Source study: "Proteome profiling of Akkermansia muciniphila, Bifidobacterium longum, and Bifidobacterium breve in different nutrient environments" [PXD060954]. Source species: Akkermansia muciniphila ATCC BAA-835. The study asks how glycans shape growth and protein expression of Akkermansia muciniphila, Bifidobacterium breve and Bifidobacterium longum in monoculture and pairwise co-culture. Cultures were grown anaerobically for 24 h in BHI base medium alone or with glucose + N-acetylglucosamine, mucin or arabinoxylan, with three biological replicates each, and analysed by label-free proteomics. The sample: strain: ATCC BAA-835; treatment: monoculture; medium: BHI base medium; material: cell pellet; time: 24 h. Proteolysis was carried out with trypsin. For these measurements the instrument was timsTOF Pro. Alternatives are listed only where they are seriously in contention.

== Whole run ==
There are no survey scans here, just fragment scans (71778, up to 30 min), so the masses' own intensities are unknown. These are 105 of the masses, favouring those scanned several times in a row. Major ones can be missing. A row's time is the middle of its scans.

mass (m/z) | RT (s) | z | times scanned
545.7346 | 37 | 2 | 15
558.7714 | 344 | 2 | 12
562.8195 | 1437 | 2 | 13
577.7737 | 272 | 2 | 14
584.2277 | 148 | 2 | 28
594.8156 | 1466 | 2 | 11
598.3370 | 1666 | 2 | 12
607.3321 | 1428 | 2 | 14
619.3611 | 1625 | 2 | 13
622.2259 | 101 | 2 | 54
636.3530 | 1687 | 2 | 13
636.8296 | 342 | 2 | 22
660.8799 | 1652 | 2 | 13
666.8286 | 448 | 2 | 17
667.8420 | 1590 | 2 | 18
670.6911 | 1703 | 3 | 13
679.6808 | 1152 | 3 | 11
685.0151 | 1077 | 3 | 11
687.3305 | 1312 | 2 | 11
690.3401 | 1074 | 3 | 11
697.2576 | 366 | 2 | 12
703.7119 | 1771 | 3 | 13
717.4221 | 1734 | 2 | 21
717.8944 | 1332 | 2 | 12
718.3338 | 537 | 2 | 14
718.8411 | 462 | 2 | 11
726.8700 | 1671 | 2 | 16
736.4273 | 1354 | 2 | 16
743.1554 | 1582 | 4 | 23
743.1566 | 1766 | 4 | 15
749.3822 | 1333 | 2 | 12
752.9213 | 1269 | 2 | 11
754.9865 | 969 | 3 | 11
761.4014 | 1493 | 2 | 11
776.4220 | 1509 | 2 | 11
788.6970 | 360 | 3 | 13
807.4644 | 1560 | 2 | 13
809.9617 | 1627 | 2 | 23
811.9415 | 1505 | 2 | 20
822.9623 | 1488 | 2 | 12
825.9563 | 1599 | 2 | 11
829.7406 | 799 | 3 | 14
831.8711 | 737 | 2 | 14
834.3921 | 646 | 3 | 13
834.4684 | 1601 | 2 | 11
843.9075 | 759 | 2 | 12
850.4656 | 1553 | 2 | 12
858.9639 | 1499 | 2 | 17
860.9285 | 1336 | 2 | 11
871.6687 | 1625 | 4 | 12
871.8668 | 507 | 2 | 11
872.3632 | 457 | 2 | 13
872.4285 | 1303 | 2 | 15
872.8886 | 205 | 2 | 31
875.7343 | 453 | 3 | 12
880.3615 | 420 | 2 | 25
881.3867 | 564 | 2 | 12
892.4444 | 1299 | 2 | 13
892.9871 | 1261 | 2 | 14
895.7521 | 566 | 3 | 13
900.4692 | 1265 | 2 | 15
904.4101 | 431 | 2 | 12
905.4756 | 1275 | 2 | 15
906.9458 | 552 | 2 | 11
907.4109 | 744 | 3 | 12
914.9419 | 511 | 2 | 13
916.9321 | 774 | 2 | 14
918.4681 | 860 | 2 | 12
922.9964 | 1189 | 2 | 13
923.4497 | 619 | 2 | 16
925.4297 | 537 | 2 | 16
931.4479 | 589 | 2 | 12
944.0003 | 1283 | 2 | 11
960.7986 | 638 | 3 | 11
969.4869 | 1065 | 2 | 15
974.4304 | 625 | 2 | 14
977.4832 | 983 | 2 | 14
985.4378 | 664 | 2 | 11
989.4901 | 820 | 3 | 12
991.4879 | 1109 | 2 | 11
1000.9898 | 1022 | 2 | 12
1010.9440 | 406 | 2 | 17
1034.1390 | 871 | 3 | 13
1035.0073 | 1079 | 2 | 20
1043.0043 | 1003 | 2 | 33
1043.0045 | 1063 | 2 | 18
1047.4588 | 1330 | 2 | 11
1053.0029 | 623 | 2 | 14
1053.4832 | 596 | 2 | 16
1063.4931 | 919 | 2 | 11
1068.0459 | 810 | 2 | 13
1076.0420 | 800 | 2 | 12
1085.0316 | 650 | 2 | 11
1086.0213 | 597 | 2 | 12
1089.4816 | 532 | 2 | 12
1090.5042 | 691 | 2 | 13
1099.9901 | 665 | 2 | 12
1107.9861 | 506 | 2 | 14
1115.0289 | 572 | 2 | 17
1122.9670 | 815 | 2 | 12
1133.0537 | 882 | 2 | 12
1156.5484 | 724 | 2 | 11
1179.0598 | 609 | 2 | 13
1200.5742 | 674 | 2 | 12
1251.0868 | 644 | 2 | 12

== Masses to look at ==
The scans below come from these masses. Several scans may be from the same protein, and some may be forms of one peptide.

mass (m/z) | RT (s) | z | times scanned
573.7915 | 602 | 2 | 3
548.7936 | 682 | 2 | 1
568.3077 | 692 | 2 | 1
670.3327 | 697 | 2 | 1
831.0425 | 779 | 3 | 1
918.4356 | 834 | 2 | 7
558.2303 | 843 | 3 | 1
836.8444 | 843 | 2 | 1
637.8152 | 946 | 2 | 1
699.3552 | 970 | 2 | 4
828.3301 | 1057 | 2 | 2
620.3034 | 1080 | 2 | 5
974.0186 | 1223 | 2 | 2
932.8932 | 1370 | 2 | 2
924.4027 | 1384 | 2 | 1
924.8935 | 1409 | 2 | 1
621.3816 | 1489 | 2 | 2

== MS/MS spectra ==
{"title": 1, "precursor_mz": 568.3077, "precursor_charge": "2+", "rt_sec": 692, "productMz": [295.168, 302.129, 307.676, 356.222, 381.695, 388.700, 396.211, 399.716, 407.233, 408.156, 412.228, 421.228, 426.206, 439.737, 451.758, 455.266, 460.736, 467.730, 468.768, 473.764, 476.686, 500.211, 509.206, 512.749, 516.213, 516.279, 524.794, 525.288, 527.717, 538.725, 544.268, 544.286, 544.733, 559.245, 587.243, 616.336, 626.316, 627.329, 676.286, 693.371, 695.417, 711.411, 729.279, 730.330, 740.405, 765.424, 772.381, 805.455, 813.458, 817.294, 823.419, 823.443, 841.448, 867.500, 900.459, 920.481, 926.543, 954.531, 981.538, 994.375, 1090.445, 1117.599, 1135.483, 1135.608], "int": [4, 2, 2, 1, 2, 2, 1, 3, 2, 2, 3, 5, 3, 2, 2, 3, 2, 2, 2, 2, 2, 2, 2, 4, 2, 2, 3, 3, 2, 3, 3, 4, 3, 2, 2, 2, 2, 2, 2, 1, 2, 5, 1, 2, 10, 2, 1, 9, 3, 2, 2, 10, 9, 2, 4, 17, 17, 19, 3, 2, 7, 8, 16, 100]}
Labelled peaks:
  295.168 y2
  396.211 y3
  412.228 b8-H2O++
  421.228 b8++
  426.206 internal DGRP
  468.768 b9-H2O++
  516.279 y9-NH3++
  524.794 y9++
  544.286 b5
  740.405 b7
  805.455 y7
  813.458 a8
  823.443 b8-H2O
  841.448 b8
  920.481 y8
  926.543 a9
  954.531 b9
  1135.608 parent
ID: SKDGRPVTLY - 0.99

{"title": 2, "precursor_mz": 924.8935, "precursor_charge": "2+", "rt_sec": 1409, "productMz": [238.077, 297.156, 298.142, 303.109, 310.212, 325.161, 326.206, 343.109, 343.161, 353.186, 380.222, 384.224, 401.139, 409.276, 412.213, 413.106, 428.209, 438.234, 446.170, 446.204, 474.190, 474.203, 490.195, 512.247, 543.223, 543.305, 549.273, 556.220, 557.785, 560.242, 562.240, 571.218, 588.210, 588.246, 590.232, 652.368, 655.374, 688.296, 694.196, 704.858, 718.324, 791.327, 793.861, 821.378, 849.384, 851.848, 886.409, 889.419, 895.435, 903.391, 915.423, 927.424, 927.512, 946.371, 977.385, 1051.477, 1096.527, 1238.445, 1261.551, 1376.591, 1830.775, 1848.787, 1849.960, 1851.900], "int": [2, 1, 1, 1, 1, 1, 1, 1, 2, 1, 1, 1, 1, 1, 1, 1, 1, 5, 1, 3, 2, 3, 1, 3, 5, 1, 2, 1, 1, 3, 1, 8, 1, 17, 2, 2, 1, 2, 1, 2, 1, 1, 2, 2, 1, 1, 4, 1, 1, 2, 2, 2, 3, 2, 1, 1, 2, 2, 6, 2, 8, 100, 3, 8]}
Labelled peaks:
  343.109 b4-H2O
  438.234 y4
  446.204 a5
  474.203 b5
  571.218 b6-NH3
  588.246 b6
  688.296 y11++
  886.409 y7
  946.371 b9-NH3
  1261.551 y10
  1848.787 parent
ID: MGN[+0.9840]GLNPDYDFWSFGK - 0.65; MGNGLN[+0.9840]PDYDFWSFGK - 0.05; something unlisted - 0.30

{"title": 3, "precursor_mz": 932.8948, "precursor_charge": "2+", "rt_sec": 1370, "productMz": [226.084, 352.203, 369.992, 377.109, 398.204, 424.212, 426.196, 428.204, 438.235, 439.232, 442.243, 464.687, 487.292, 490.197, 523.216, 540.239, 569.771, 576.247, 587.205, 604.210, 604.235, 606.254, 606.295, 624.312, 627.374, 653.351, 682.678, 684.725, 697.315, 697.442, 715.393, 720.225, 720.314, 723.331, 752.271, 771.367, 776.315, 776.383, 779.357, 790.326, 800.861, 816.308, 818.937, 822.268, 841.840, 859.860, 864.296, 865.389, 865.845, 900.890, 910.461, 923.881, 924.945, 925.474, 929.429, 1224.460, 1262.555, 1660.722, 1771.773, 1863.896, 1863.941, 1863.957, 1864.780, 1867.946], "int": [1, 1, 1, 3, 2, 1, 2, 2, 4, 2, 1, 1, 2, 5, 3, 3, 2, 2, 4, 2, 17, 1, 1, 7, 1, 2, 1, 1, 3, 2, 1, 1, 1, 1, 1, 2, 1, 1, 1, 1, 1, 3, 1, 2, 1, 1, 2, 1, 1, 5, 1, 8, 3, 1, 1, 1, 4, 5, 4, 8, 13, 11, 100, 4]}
Labelled peaks:
  377.109 b4
  426.196 b5-CH4SO
  438.235 y4
  490.197 b5
  540.239 b6-CH4SO
  587.205 b6-NH3
  604.235 b6
  606.295 y5-H2O
  624.312 y5
  816.308 b8
  900.890 parent-CH4SO++
  923.881 parent-H2O++
  1224.460 b11-NH3
  1660.722 y14
  1864.780 parent
ID: M[+15.9949]GN[+0.9840]GLNPDYDFWSFGK - 0.80; something unlisted - 0.20

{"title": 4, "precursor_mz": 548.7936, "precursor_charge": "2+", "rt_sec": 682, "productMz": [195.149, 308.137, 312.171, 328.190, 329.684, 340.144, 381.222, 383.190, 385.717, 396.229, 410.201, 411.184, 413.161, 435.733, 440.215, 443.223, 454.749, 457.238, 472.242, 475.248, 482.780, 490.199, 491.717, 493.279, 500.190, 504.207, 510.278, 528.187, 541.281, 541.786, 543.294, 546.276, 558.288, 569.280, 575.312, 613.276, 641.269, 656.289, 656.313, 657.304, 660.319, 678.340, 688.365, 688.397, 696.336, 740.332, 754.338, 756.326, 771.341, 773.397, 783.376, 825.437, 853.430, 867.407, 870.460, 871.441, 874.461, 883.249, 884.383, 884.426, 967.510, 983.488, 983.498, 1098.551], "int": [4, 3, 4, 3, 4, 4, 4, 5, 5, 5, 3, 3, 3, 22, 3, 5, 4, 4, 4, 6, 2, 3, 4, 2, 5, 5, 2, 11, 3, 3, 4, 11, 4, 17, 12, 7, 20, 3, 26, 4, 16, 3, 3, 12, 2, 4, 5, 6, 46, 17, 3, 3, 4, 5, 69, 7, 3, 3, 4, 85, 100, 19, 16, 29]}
Labelled peaks:
  195.149 b2-H2O
  381.222 y3
  413.161 internal SGMH
  569.280 y5
  656.313 y6
  771.341 y7
  853.430 b8
  867.407 y8-NH3
  884.426 y8
  983.498 y9
ID: IVLDSGMHPK - 0.99

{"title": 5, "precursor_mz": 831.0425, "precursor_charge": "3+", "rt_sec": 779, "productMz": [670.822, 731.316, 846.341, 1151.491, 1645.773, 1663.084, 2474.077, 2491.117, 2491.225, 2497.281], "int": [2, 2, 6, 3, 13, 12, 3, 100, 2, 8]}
Labelled peaks:
  670.822 y12++
  731.316 b7
  846.341 b8
  1151.491 b11
  1645.773 y15
  2491.117 parent
ID: DGDSDLKDPHAPENEDDIGNLPK - 0.60; something unlisted - 0.40

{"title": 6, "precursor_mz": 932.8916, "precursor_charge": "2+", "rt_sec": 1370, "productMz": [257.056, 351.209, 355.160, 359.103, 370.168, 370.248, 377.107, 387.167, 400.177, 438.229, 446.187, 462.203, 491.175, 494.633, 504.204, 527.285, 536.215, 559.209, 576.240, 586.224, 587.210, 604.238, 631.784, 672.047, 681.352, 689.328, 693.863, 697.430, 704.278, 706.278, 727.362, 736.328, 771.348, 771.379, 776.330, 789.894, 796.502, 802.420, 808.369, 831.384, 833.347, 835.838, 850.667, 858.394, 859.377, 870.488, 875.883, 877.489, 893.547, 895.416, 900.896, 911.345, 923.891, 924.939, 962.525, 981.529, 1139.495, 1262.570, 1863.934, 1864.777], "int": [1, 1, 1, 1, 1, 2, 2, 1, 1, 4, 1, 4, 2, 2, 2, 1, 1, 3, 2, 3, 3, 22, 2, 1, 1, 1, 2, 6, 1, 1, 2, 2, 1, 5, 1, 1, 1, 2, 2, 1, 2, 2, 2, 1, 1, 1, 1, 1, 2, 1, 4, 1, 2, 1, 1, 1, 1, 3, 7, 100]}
Labelled peaks:
  351.209 y3
  359.103 b4-H2O
  377.107 b4
  438.229 y4
  576.240 a6
  586.224 b6-H2O
  587.210 b6-NH3
  604.238 b6
  736.328 y12-NH3++
  771.379 y6
  859.377 y15++
  900.896 parent-CH4SO++
  923.891 parent-H2O++
  1864.777 parent
ID: M[+15.9949]GN[+0.9840]GLNPDYDFWSFGK - 0.80; something unlisted - 0.20

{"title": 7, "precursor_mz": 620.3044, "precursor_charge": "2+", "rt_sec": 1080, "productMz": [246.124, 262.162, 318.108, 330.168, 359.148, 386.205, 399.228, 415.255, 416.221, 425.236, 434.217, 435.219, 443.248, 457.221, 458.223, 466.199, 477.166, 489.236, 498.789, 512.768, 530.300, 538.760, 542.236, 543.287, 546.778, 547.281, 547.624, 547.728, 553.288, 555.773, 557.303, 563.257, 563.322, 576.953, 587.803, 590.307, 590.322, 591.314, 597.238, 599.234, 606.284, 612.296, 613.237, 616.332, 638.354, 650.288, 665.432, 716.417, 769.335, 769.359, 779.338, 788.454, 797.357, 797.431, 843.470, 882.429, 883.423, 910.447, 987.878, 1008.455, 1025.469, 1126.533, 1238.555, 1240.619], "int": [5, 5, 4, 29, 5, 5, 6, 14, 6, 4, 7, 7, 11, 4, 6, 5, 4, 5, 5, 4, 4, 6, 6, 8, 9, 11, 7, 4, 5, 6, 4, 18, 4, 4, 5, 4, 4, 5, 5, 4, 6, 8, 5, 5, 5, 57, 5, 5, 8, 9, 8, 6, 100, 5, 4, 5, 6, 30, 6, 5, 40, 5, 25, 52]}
Labelled peaks:
  330.168 b3
  415.255 a4
  425.236 b4-H2O
  434.217 y3
  443.248 b4
  563.257 y4
  590.322 b5
  650.288 y5
  779.338 y6-H2O
  797.357 y6
  910.447 y7
  1008.455 y8-NH3
  1025.469 y8
  1126.533 y9
ID: LTDLFSEQMR - 0.99

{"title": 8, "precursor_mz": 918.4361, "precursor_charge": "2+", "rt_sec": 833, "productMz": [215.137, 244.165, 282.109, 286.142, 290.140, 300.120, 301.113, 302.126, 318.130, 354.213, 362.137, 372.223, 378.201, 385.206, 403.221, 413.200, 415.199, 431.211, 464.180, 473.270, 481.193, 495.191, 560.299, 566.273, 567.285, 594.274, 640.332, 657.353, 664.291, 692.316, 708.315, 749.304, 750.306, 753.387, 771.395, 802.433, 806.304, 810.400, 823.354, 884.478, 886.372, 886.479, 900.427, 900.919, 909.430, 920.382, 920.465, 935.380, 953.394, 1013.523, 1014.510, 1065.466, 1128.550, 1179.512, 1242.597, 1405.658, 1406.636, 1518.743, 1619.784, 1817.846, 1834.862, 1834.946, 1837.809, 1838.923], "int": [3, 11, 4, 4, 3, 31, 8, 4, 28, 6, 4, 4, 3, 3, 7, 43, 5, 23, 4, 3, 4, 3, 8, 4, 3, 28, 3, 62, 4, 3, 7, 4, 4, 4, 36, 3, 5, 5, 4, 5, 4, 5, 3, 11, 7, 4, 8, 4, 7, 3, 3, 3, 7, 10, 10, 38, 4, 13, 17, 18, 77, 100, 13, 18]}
Labelled peaks:
  215.137 internal TI
  244.165 y2
  300.120 b3-H2O
  318.130 b3
  354.213 y3-H2O
  372.223 y3
  378.201 internal TIY
  413.200 b4-H2O
  431.211 b4
  473.270 y4
  560.299 y5
  594.274 b5
  640.332 y6-NH3
  657.353 y6
  708.315 b6
  753.387 y7-H2O
  771.395 y7
  810.400 y14++
  823.354 b7
  884.478 y8
  909.430 parent-H2O++
  1013.523 y9
  1065.466 b9
  1128.550 y10
  1179.512 b10
  1242.597 y11
  1405.658 y12
  1518.743 y13
  1619.784 y14
ID: DTTIYNDELNPSTQPK - 0.99

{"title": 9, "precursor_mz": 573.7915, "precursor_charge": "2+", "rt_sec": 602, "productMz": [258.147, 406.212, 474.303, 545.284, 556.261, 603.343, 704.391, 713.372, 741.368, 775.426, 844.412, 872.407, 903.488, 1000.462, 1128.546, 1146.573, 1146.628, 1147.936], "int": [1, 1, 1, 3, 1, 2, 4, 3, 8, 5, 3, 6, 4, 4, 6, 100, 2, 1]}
Labelled peaks:
  474.303 y4
  603.343 y5
  704.391 y6
  775.426 y7
  903.488 y8
  1146.573 parent
ID: NEQATESIVR - 0.90
Another precursor seems to contribute: RGEMVPAMQK (2+, m/z 573.79): y3 406.212, b7 741.368, b8 872.407, b9 1000.462

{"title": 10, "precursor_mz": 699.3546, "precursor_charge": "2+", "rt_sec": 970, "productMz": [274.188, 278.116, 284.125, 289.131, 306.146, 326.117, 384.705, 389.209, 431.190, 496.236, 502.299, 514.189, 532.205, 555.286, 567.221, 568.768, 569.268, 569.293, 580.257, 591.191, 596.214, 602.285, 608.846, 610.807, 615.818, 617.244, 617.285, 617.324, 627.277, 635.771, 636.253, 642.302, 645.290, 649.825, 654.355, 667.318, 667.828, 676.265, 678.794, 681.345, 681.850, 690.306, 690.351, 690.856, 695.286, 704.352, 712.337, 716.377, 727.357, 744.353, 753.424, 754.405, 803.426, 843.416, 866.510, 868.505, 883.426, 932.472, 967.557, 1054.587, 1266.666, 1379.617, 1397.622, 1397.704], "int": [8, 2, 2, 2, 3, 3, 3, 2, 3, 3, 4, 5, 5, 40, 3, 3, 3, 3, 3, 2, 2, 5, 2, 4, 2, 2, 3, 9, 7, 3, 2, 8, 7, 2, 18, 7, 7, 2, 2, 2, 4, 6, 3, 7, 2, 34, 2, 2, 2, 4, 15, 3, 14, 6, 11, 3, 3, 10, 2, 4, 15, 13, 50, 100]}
Labelled peaks:
  284.125 internal EPG
  326.117 b3-H2O
  514.189 b5-H2O
  532.205 b5
  555.286 y5
  627.277 b6-H2O
  645.290 b6
  654.355 y6
  690.351 parent-H2O++
  744.353 b7
  753.424 y7
  843.416 b8
  866.510 y8
  967.557 y9
  1054.587 y10
  1266.666 y12
  1397.704 parent
ID: MPDSTIVVPEPGR - 0.99
Another precursor seems to contribute: GGFGM[+15.9949]EVSDLDVR (2+, m/z 699.32): y2 274.188, y4 502.299, y5 617.324, y6 704.352, y7 803.426, y8 932.472

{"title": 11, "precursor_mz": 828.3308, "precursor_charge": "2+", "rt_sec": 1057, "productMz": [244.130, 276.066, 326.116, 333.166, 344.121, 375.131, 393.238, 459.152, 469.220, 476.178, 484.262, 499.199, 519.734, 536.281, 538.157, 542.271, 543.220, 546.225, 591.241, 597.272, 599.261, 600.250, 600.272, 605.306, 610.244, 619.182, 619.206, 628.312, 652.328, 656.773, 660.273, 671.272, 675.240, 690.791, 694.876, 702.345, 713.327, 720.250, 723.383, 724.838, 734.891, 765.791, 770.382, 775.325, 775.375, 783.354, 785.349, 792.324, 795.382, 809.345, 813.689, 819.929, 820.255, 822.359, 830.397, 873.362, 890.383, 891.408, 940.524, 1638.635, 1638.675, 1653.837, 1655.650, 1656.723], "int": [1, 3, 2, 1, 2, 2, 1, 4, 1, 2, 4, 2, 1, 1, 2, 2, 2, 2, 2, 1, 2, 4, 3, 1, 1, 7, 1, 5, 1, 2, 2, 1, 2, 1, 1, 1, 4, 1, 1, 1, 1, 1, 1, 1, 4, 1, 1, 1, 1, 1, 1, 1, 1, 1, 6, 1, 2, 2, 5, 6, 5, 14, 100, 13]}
Labelled peaks:
  326.116 b3-H2O
  344.121 b3
  459.152 b4
  484.262 y4
  599.261 y10++
  619.182 b5
  628.312 y6
  656.773 y11++
  775.375 y7
  1655.650 parent
ID: C[+39.9949]TVDC[+57.0215]FDFSGHATR - 0.40; something unlisted - 0.60

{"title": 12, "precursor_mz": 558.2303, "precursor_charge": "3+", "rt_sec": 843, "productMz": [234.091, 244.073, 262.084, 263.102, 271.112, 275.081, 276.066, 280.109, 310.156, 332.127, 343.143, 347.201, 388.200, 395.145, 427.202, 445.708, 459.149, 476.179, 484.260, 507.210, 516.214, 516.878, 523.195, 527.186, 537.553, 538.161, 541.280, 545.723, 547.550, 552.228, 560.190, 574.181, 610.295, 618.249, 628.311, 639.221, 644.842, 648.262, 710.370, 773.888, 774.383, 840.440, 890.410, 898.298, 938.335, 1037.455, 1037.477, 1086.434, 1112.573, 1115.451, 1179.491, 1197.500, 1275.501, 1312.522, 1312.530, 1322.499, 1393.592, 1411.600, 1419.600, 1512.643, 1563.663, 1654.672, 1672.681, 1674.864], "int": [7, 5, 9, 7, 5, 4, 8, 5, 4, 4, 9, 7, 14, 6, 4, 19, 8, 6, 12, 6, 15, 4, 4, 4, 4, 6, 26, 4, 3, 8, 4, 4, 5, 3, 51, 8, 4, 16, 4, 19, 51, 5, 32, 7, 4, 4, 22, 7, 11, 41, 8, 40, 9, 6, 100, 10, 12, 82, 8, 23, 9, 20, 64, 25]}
Labelled peaks:
  234.091 a2
  244.073 b2-H2O
  262.084 b2
  263.102 internal FD
  343.143 b3-H2O
  347.201 y3
  388.200 y7++
  445.708 y8++
  476.179 b4
  484.260 y4
  538.161 internal DC[+57.0215]FD
  541.280 y5
  552.228 parent-H2O+++
  610.295 y6-H2O
  628.311 y6
  648.262 y11-NH3++
  890.410 y8
  898.298 b7
  1037.477 y9
  1179.491 y10-H2O
  1197.500 y10
  1312.530 y11
  1393.592 y12-H2O
  1411.600 y12
  1512.643 y13
  1672.681 parent
ID: C[+57.0215]TVDC[+57.0215]FDFSGHATR - 0.99

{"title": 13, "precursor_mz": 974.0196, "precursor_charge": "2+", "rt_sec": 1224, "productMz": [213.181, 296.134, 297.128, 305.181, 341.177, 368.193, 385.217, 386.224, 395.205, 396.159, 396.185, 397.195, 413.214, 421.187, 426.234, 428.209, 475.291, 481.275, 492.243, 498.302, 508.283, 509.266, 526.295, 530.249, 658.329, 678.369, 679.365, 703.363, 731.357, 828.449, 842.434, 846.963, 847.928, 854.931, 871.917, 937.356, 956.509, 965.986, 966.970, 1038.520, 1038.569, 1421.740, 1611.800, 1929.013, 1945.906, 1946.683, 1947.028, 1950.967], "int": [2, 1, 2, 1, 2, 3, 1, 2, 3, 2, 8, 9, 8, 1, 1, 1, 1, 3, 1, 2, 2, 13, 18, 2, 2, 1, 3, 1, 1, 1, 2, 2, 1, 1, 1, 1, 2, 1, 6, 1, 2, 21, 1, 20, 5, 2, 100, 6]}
Labelled peaks:
  296.134 b3-H2O
  305.181 y3
  385.217 a4
  395.205 b4-H2O
  396.185 b4-NH3
  413.214 b4
  475.291 y5
  498.302 a5
  508.283 b5-H2O
  509.266 b5-NH3
  526.295 b5
  679.365 y7
  842.434 y8
  1038.569 y10
  1421.740 y14
  1947.028 parent
ID: QQGVIPANTPVYFGGLSAK - 0.90

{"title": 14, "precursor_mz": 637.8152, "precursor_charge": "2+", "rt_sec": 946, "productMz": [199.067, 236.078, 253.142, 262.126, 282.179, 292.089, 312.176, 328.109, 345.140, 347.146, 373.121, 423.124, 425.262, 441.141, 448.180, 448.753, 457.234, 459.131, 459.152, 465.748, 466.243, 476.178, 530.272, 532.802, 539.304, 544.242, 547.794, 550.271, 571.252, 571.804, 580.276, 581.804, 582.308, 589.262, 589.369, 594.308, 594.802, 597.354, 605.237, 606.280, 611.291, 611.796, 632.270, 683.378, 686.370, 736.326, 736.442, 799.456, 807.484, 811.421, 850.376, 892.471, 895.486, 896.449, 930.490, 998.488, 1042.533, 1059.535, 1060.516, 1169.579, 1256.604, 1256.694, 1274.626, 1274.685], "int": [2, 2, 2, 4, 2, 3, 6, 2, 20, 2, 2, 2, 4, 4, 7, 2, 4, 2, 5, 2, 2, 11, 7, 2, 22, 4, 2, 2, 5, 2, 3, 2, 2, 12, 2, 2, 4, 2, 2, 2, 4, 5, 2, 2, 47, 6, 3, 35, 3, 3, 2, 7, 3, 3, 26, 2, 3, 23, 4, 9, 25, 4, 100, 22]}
Labelled peaks:
  312.176 y2
  328.109 b3-NH3
  345.140 b3
  425.262 y3
  457.234 y7-NH3++
  459.152 b4-NH3
  465.748 y7++
  476.178 b4
  530.272 y8++
  539.304 y4
  571.252 b5-H2O
  589.262 b5
  594.308 y9++
  686.370 y5
  736.326 b6
  799.456 y6
  850.376 b7
  930.490 y7
  1059.535 y8
  1169.579 y9-H2O
  1274.626 parent
ID: SQEMLFNIHR - 0.99

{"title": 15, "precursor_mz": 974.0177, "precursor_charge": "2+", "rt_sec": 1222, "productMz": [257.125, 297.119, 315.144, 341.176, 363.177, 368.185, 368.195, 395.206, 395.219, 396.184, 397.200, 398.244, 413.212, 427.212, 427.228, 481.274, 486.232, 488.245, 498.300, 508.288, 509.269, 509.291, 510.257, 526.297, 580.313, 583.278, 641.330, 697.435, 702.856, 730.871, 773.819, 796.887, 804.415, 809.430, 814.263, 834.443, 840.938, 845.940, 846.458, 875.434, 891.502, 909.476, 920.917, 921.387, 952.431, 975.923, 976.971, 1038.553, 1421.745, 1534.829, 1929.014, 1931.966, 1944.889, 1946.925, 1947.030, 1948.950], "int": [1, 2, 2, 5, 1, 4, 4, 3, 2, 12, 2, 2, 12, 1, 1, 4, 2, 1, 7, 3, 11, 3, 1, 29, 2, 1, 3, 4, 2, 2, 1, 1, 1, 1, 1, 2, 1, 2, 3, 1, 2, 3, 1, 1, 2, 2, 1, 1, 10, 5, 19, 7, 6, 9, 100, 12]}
The same precursor as scan 13 and at about the same time. Recurring here: that scan's b4, b5, y10 and y14.
Labelled peaks:
  257.125 b2
  297.119 b3-NH3
  395.206 b4-H2O
  396.184 b4-NH3
  413.212 b4
  498.300 a5
  508.288 b5-H2O
  509.269 b5-NH3
  526.297 b5
  702.856 y14-NH3++
  909.476 b9
  1038.553 y10
  1421.745 y14
  1534.829 y15
  1947.030 parent
ID: QQGVIPANTPVYFGGLSAK - 0.60; something unlisted - 0.40

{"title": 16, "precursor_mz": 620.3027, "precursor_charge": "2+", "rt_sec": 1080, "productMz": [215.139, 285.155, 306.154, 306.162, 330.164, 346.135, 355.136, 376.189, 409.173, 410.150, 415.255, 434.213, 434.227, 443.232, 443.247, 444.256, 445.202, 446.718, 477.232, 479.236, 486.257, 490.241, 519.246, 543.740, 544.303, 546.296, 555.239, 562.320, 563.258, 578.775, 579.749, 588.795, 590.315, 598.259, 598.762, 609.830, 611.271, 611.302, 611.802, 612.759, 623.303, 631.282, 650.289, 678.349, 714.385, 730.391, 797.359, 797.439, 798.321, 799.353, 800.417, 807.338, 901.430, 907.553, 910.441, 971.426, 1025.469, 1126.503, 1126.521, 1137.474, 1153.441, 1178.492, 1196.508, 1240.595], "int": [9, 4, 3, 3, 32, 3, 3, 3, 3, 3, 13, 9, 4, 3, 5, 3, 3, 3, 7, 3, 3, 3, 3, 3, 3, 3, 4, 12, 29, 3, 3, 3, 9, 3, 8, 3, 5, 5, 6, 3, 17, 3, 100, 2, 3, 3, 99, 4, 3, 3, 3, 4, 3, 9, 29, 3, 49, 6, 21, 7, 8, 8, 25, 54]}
Same precursor as scan 7 and at about the same time. Recurring here: scan 7's b5, y3, y4, y5, y6, y7, y8 and y9.
Labelled peaks:
  215.139 b2
  306.162 y2
  330.164 b3
  415.255 a4
  434.213 y3
  443.247 b4
  446.718 y7-H2O++
  477.232 internal TDLF
  562.320 a5
  563.258 y4
  590.315 b5
  611.302 parent-H2O++
  611.802 parent-H2O++ isotope
  650.289 y5
  797.359 y6
  910.441 y7
  1025.469 y8
  1126.521 y9
ID: LTDLFSEQMR - 0.99

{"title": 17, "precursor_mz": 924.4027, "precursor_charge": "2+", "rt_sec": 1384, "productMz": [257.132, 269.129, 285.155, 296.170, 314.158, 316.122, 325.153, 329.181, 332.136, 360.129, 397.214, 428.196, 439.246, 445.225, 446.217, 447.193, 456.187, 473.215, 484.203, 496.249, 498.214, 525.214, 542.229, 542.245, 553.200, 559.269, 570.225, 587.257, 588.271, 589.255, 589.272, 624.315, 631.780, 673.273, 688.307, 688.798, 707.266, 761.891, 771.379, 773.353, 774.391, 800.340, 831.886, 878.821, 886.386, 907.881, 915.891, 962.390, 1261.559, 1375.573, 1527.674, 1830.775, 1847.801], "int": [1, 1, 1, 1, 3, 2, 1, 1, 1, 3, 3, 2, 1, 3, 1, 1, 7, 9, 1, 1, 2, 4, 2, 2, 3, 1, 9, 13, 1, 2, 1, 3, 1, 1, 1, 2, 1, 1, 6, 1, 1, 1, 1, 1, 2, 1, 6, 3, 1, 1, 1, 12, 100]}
Labelled peaks:
  285.155 internal NGL
  332.136 a4
  360.129 b4
  456.187 b5-NH3
  473.215 b5
  570.225 b6-NH3
  587.257 b6
  624.315 y5
  688.307 y11++
  771.379 y6
  773.353 y13++
  915.891 parent-NH3++
  962.390 b9
  1261.559 y10
  1375.573 y11
  1527.674 y13-H2O
  1847.801 parent
ID: MGNGLNPDYDFWSFGK - 0.90

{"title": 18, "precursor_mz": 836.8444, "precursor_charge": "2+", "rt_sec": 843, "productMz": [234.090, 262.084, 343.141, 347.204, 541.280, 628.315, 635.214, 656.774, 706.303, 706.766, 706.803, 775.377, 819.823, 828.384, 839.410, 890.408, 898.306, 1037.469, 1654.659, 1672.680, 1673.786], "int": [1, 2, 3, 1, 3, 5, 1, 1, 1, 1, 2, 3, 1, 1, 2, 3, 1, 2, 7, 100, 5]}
The same neutral mass as scan 12, at another charge and at about the same time. Recurring here: that scan's b2, b7, y3, y5, y6, y8 and y9.
Labelled peaks:
  234.090 a2
  262.084 b2
  343.141 b3-H2O
  347.204 y3
  541.280 y5
  628.315 y6
  656.774 y11++
  706.303 y12++
  706.803 y12++ isotope
  775.377 y7
  890.408 y8
  898.306 b7
  1037.469 y9
  1672.680 parent
ID: C[+57.0215]TVDC[+57.0215]FDFSGHATR - 0.99

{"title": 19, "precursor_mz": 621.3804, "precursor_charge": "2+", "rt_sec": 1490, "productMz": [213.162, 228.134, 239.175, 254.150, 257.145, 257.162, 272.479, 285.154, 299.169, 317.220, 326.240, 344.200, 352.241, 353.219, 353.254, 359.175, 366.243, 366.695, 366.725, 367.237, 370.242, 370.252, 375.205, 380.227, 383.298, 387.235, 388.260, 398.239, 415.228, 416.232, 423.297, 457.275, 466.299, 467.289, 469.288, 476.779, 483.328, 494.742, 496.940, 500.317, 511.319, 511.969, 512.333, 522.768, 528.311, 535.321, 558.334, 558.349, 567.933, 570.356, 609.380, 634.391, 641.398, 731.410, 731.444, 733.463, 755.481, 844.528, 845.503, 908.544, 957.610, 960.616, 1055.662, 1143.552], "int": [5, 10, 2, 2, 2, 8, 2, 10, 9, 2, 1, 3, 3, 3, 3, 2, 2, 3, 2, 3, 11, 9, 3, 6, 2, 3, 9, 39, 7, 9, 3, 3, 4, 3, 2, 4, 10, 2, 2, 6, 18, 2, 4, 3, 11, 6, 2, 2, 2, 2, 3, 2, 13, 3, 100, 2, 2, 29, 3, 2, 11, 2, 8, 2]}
Labelled peaks:
  228.134 internal GAV
  257.162 a4
  285.154 b4
  317.220 y3
  326.240 internal VLI
  370.242 y4-H2O
  380.227 b5-H2O
  388.260 y4
  398.239 b5
  423.297 internal VLIP
  483.328 a6
  511.319 b6
  535.321 y5
  634.391 y6
  731.444 y7
  844.528 y8
  957.610 y9
ID: GGAVLIPVFAIGK - 0.99

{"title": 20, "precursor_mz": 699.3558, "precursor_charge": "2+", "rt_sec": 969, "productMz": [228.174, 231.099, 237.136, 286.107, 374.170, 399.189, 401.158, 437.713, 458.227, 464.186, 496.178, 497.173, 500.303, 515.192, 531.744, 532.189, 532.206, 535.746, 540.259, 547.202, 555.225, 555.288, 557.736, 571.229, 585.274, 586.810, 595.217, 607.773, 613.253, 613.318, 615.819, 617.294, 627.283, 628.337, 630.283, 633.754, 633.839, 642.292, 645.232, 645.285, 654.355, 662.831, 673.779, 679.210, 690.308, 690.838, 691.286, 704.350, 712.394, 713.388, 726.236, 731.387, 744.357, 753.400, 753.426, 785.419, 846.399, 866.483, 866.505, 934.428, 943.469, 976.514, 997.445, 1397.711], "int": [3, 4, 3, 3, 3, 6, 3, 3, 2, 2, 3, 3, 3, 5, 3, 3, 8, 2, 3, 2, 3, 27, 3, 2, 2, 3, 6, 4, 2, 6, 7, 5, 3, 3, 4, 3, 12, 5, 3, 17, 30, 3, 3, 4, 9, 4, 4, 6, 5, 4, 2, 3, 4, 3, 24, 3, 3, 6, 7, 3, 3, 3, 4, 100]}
Same precursor as scan 10 and at about the same time. Recurring here: scan 10's b5, b6, b7, y5, y6, y7 and y8.
Labelled peaks:
  532.206 b5
  555.288 y5
  613.318 internal PDSTIV
  617.294 a6
  627.283 b6-H2O
  633.839 y12++
  645.285 b6
  654.355 y6
  690.838 parent-NH3++
  744.357 b7
  753.426 y7
  866.505 y8
  1397.711 parent
ID: MPDSTIVVPEPGR - 0.90

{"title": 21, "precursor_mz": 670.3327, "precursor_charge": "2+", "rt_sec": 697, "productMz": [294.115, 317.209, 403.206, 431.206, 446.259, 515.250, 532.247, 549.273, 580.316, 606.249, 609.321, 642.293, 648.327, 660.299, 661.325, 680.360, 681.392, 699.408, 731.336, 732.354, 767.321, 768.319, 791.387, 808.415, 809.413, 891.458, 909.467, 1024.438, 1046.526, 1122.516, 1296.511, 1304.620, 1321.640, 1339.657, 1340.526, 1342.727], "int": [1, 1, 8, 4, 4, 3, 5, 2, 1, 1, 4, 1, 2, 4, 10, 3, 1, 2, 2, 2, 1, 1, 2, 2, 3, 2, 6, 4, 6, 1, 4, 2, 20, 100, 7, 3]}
Labelled peaks: -
ID: no peptide assigned

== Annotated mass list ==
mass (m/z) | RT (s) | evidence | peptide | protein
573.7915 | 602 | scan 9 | NEQATESIVR | Prepilin-type N-terminal cleavage/methylation domain-containing protein (B2ULL6)
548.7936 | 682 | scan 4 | IVLDSGMHPK | Beta-lactamase domain protein (B2UN86)
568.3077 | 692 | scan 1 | SKDGRPVTLY | Prepilin-type N-terminal cleavage/methylation domain-containing protein (B2ULL6)
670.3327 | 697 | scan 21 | unassigned | -
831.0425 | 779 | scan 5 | DGDSDLKDPHAPENEDDIGNLPK (uncertain) | Prepilin-type N-terminal cleavage/methylation domain-containing protein (B2ULL6), if the peptide is right
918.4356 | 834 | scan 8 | DTTIYNDELNPSTQPK | Prepilin-type N-terminal cleavage/methylation domain-containing protein (B2ULL6)
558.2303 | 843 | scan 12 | C[+57.0215]TVDC[+57.0215]FDFSGHATR | Beta-lactamase domain protein (B2UN86)
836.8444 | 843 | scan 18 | C[+57.0215]TVDC[+57.0215]FDFSGHATR | Beta-lactamase domain protein (B2UN86)
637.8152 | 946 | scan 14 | SQEMLFNIHR | Beta-lactamase domain protein (B2UN86)
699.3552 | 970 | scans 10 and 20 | MPDSTIVVPEPGR | Beta-lactamase domain protein (B2UN86)
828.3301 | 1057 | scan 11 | C[+39.9949]TVDC[+57.0215]FDFSGHATR (only a guess) | Beta-lactamase domain protein (B2UN86), if the peptide is right
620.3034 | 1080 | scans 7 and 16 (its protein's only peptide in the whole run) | LTDLFSEQMR | Transcriptional regulator, MarR family (B2URQ5) (rests on one peptide)
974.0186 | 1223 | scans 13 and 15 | QQGVIPANTPVYFGGLSAK | Beta-lactamase domain protein (B2UN86)
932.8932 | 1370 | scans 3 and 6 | M[+15.9949]GN[+0.9840]GLNPDYDFWSFGK (uncertain) | Prepilin-type N-terminal cleavage/methylation domain-containing protein (B2ULL6), if the peptide is right
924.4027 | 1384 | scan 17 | MGNGLNPDYDFWSFGK | Prepilin-type N-terminal cleavage/methylation domain-containing protein (B2ULL6)
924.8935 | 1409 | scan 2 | MGN[+0.9840]GLNPDYDFWSFGK (uncertain) | Prepilin-type N-terminal cleavage/methylation domain-containing protein (B2ULL6), if the peptide is right
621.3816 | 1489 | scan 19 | GGAVLIPVFAIGK | Beta-lactamase domain protein (B2UN86)

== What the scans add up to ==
- Scans 1, 8, 9 and 17: 4 peptides of Prepilin-type N-terminal cleavage/methylation domain-containing protein (Amuc_1583, B2ULL6). These scans cover residues 47-56, 115-130, 142-151 and 183-198 of its 222 residues. Scans 2, 3, 5 and 6 may belong here too.
- Scans 4, 10, 12, 13, 14, 18, 19 and 20: 6 peptides of Beta-lactamase domain protein (Amuc_1883, B2UN86). These scans cover residues 27-36, 235-257, 260-278, 389-402 and 438-450 of its 456 residues. Scans 11 and 15 may belong here too.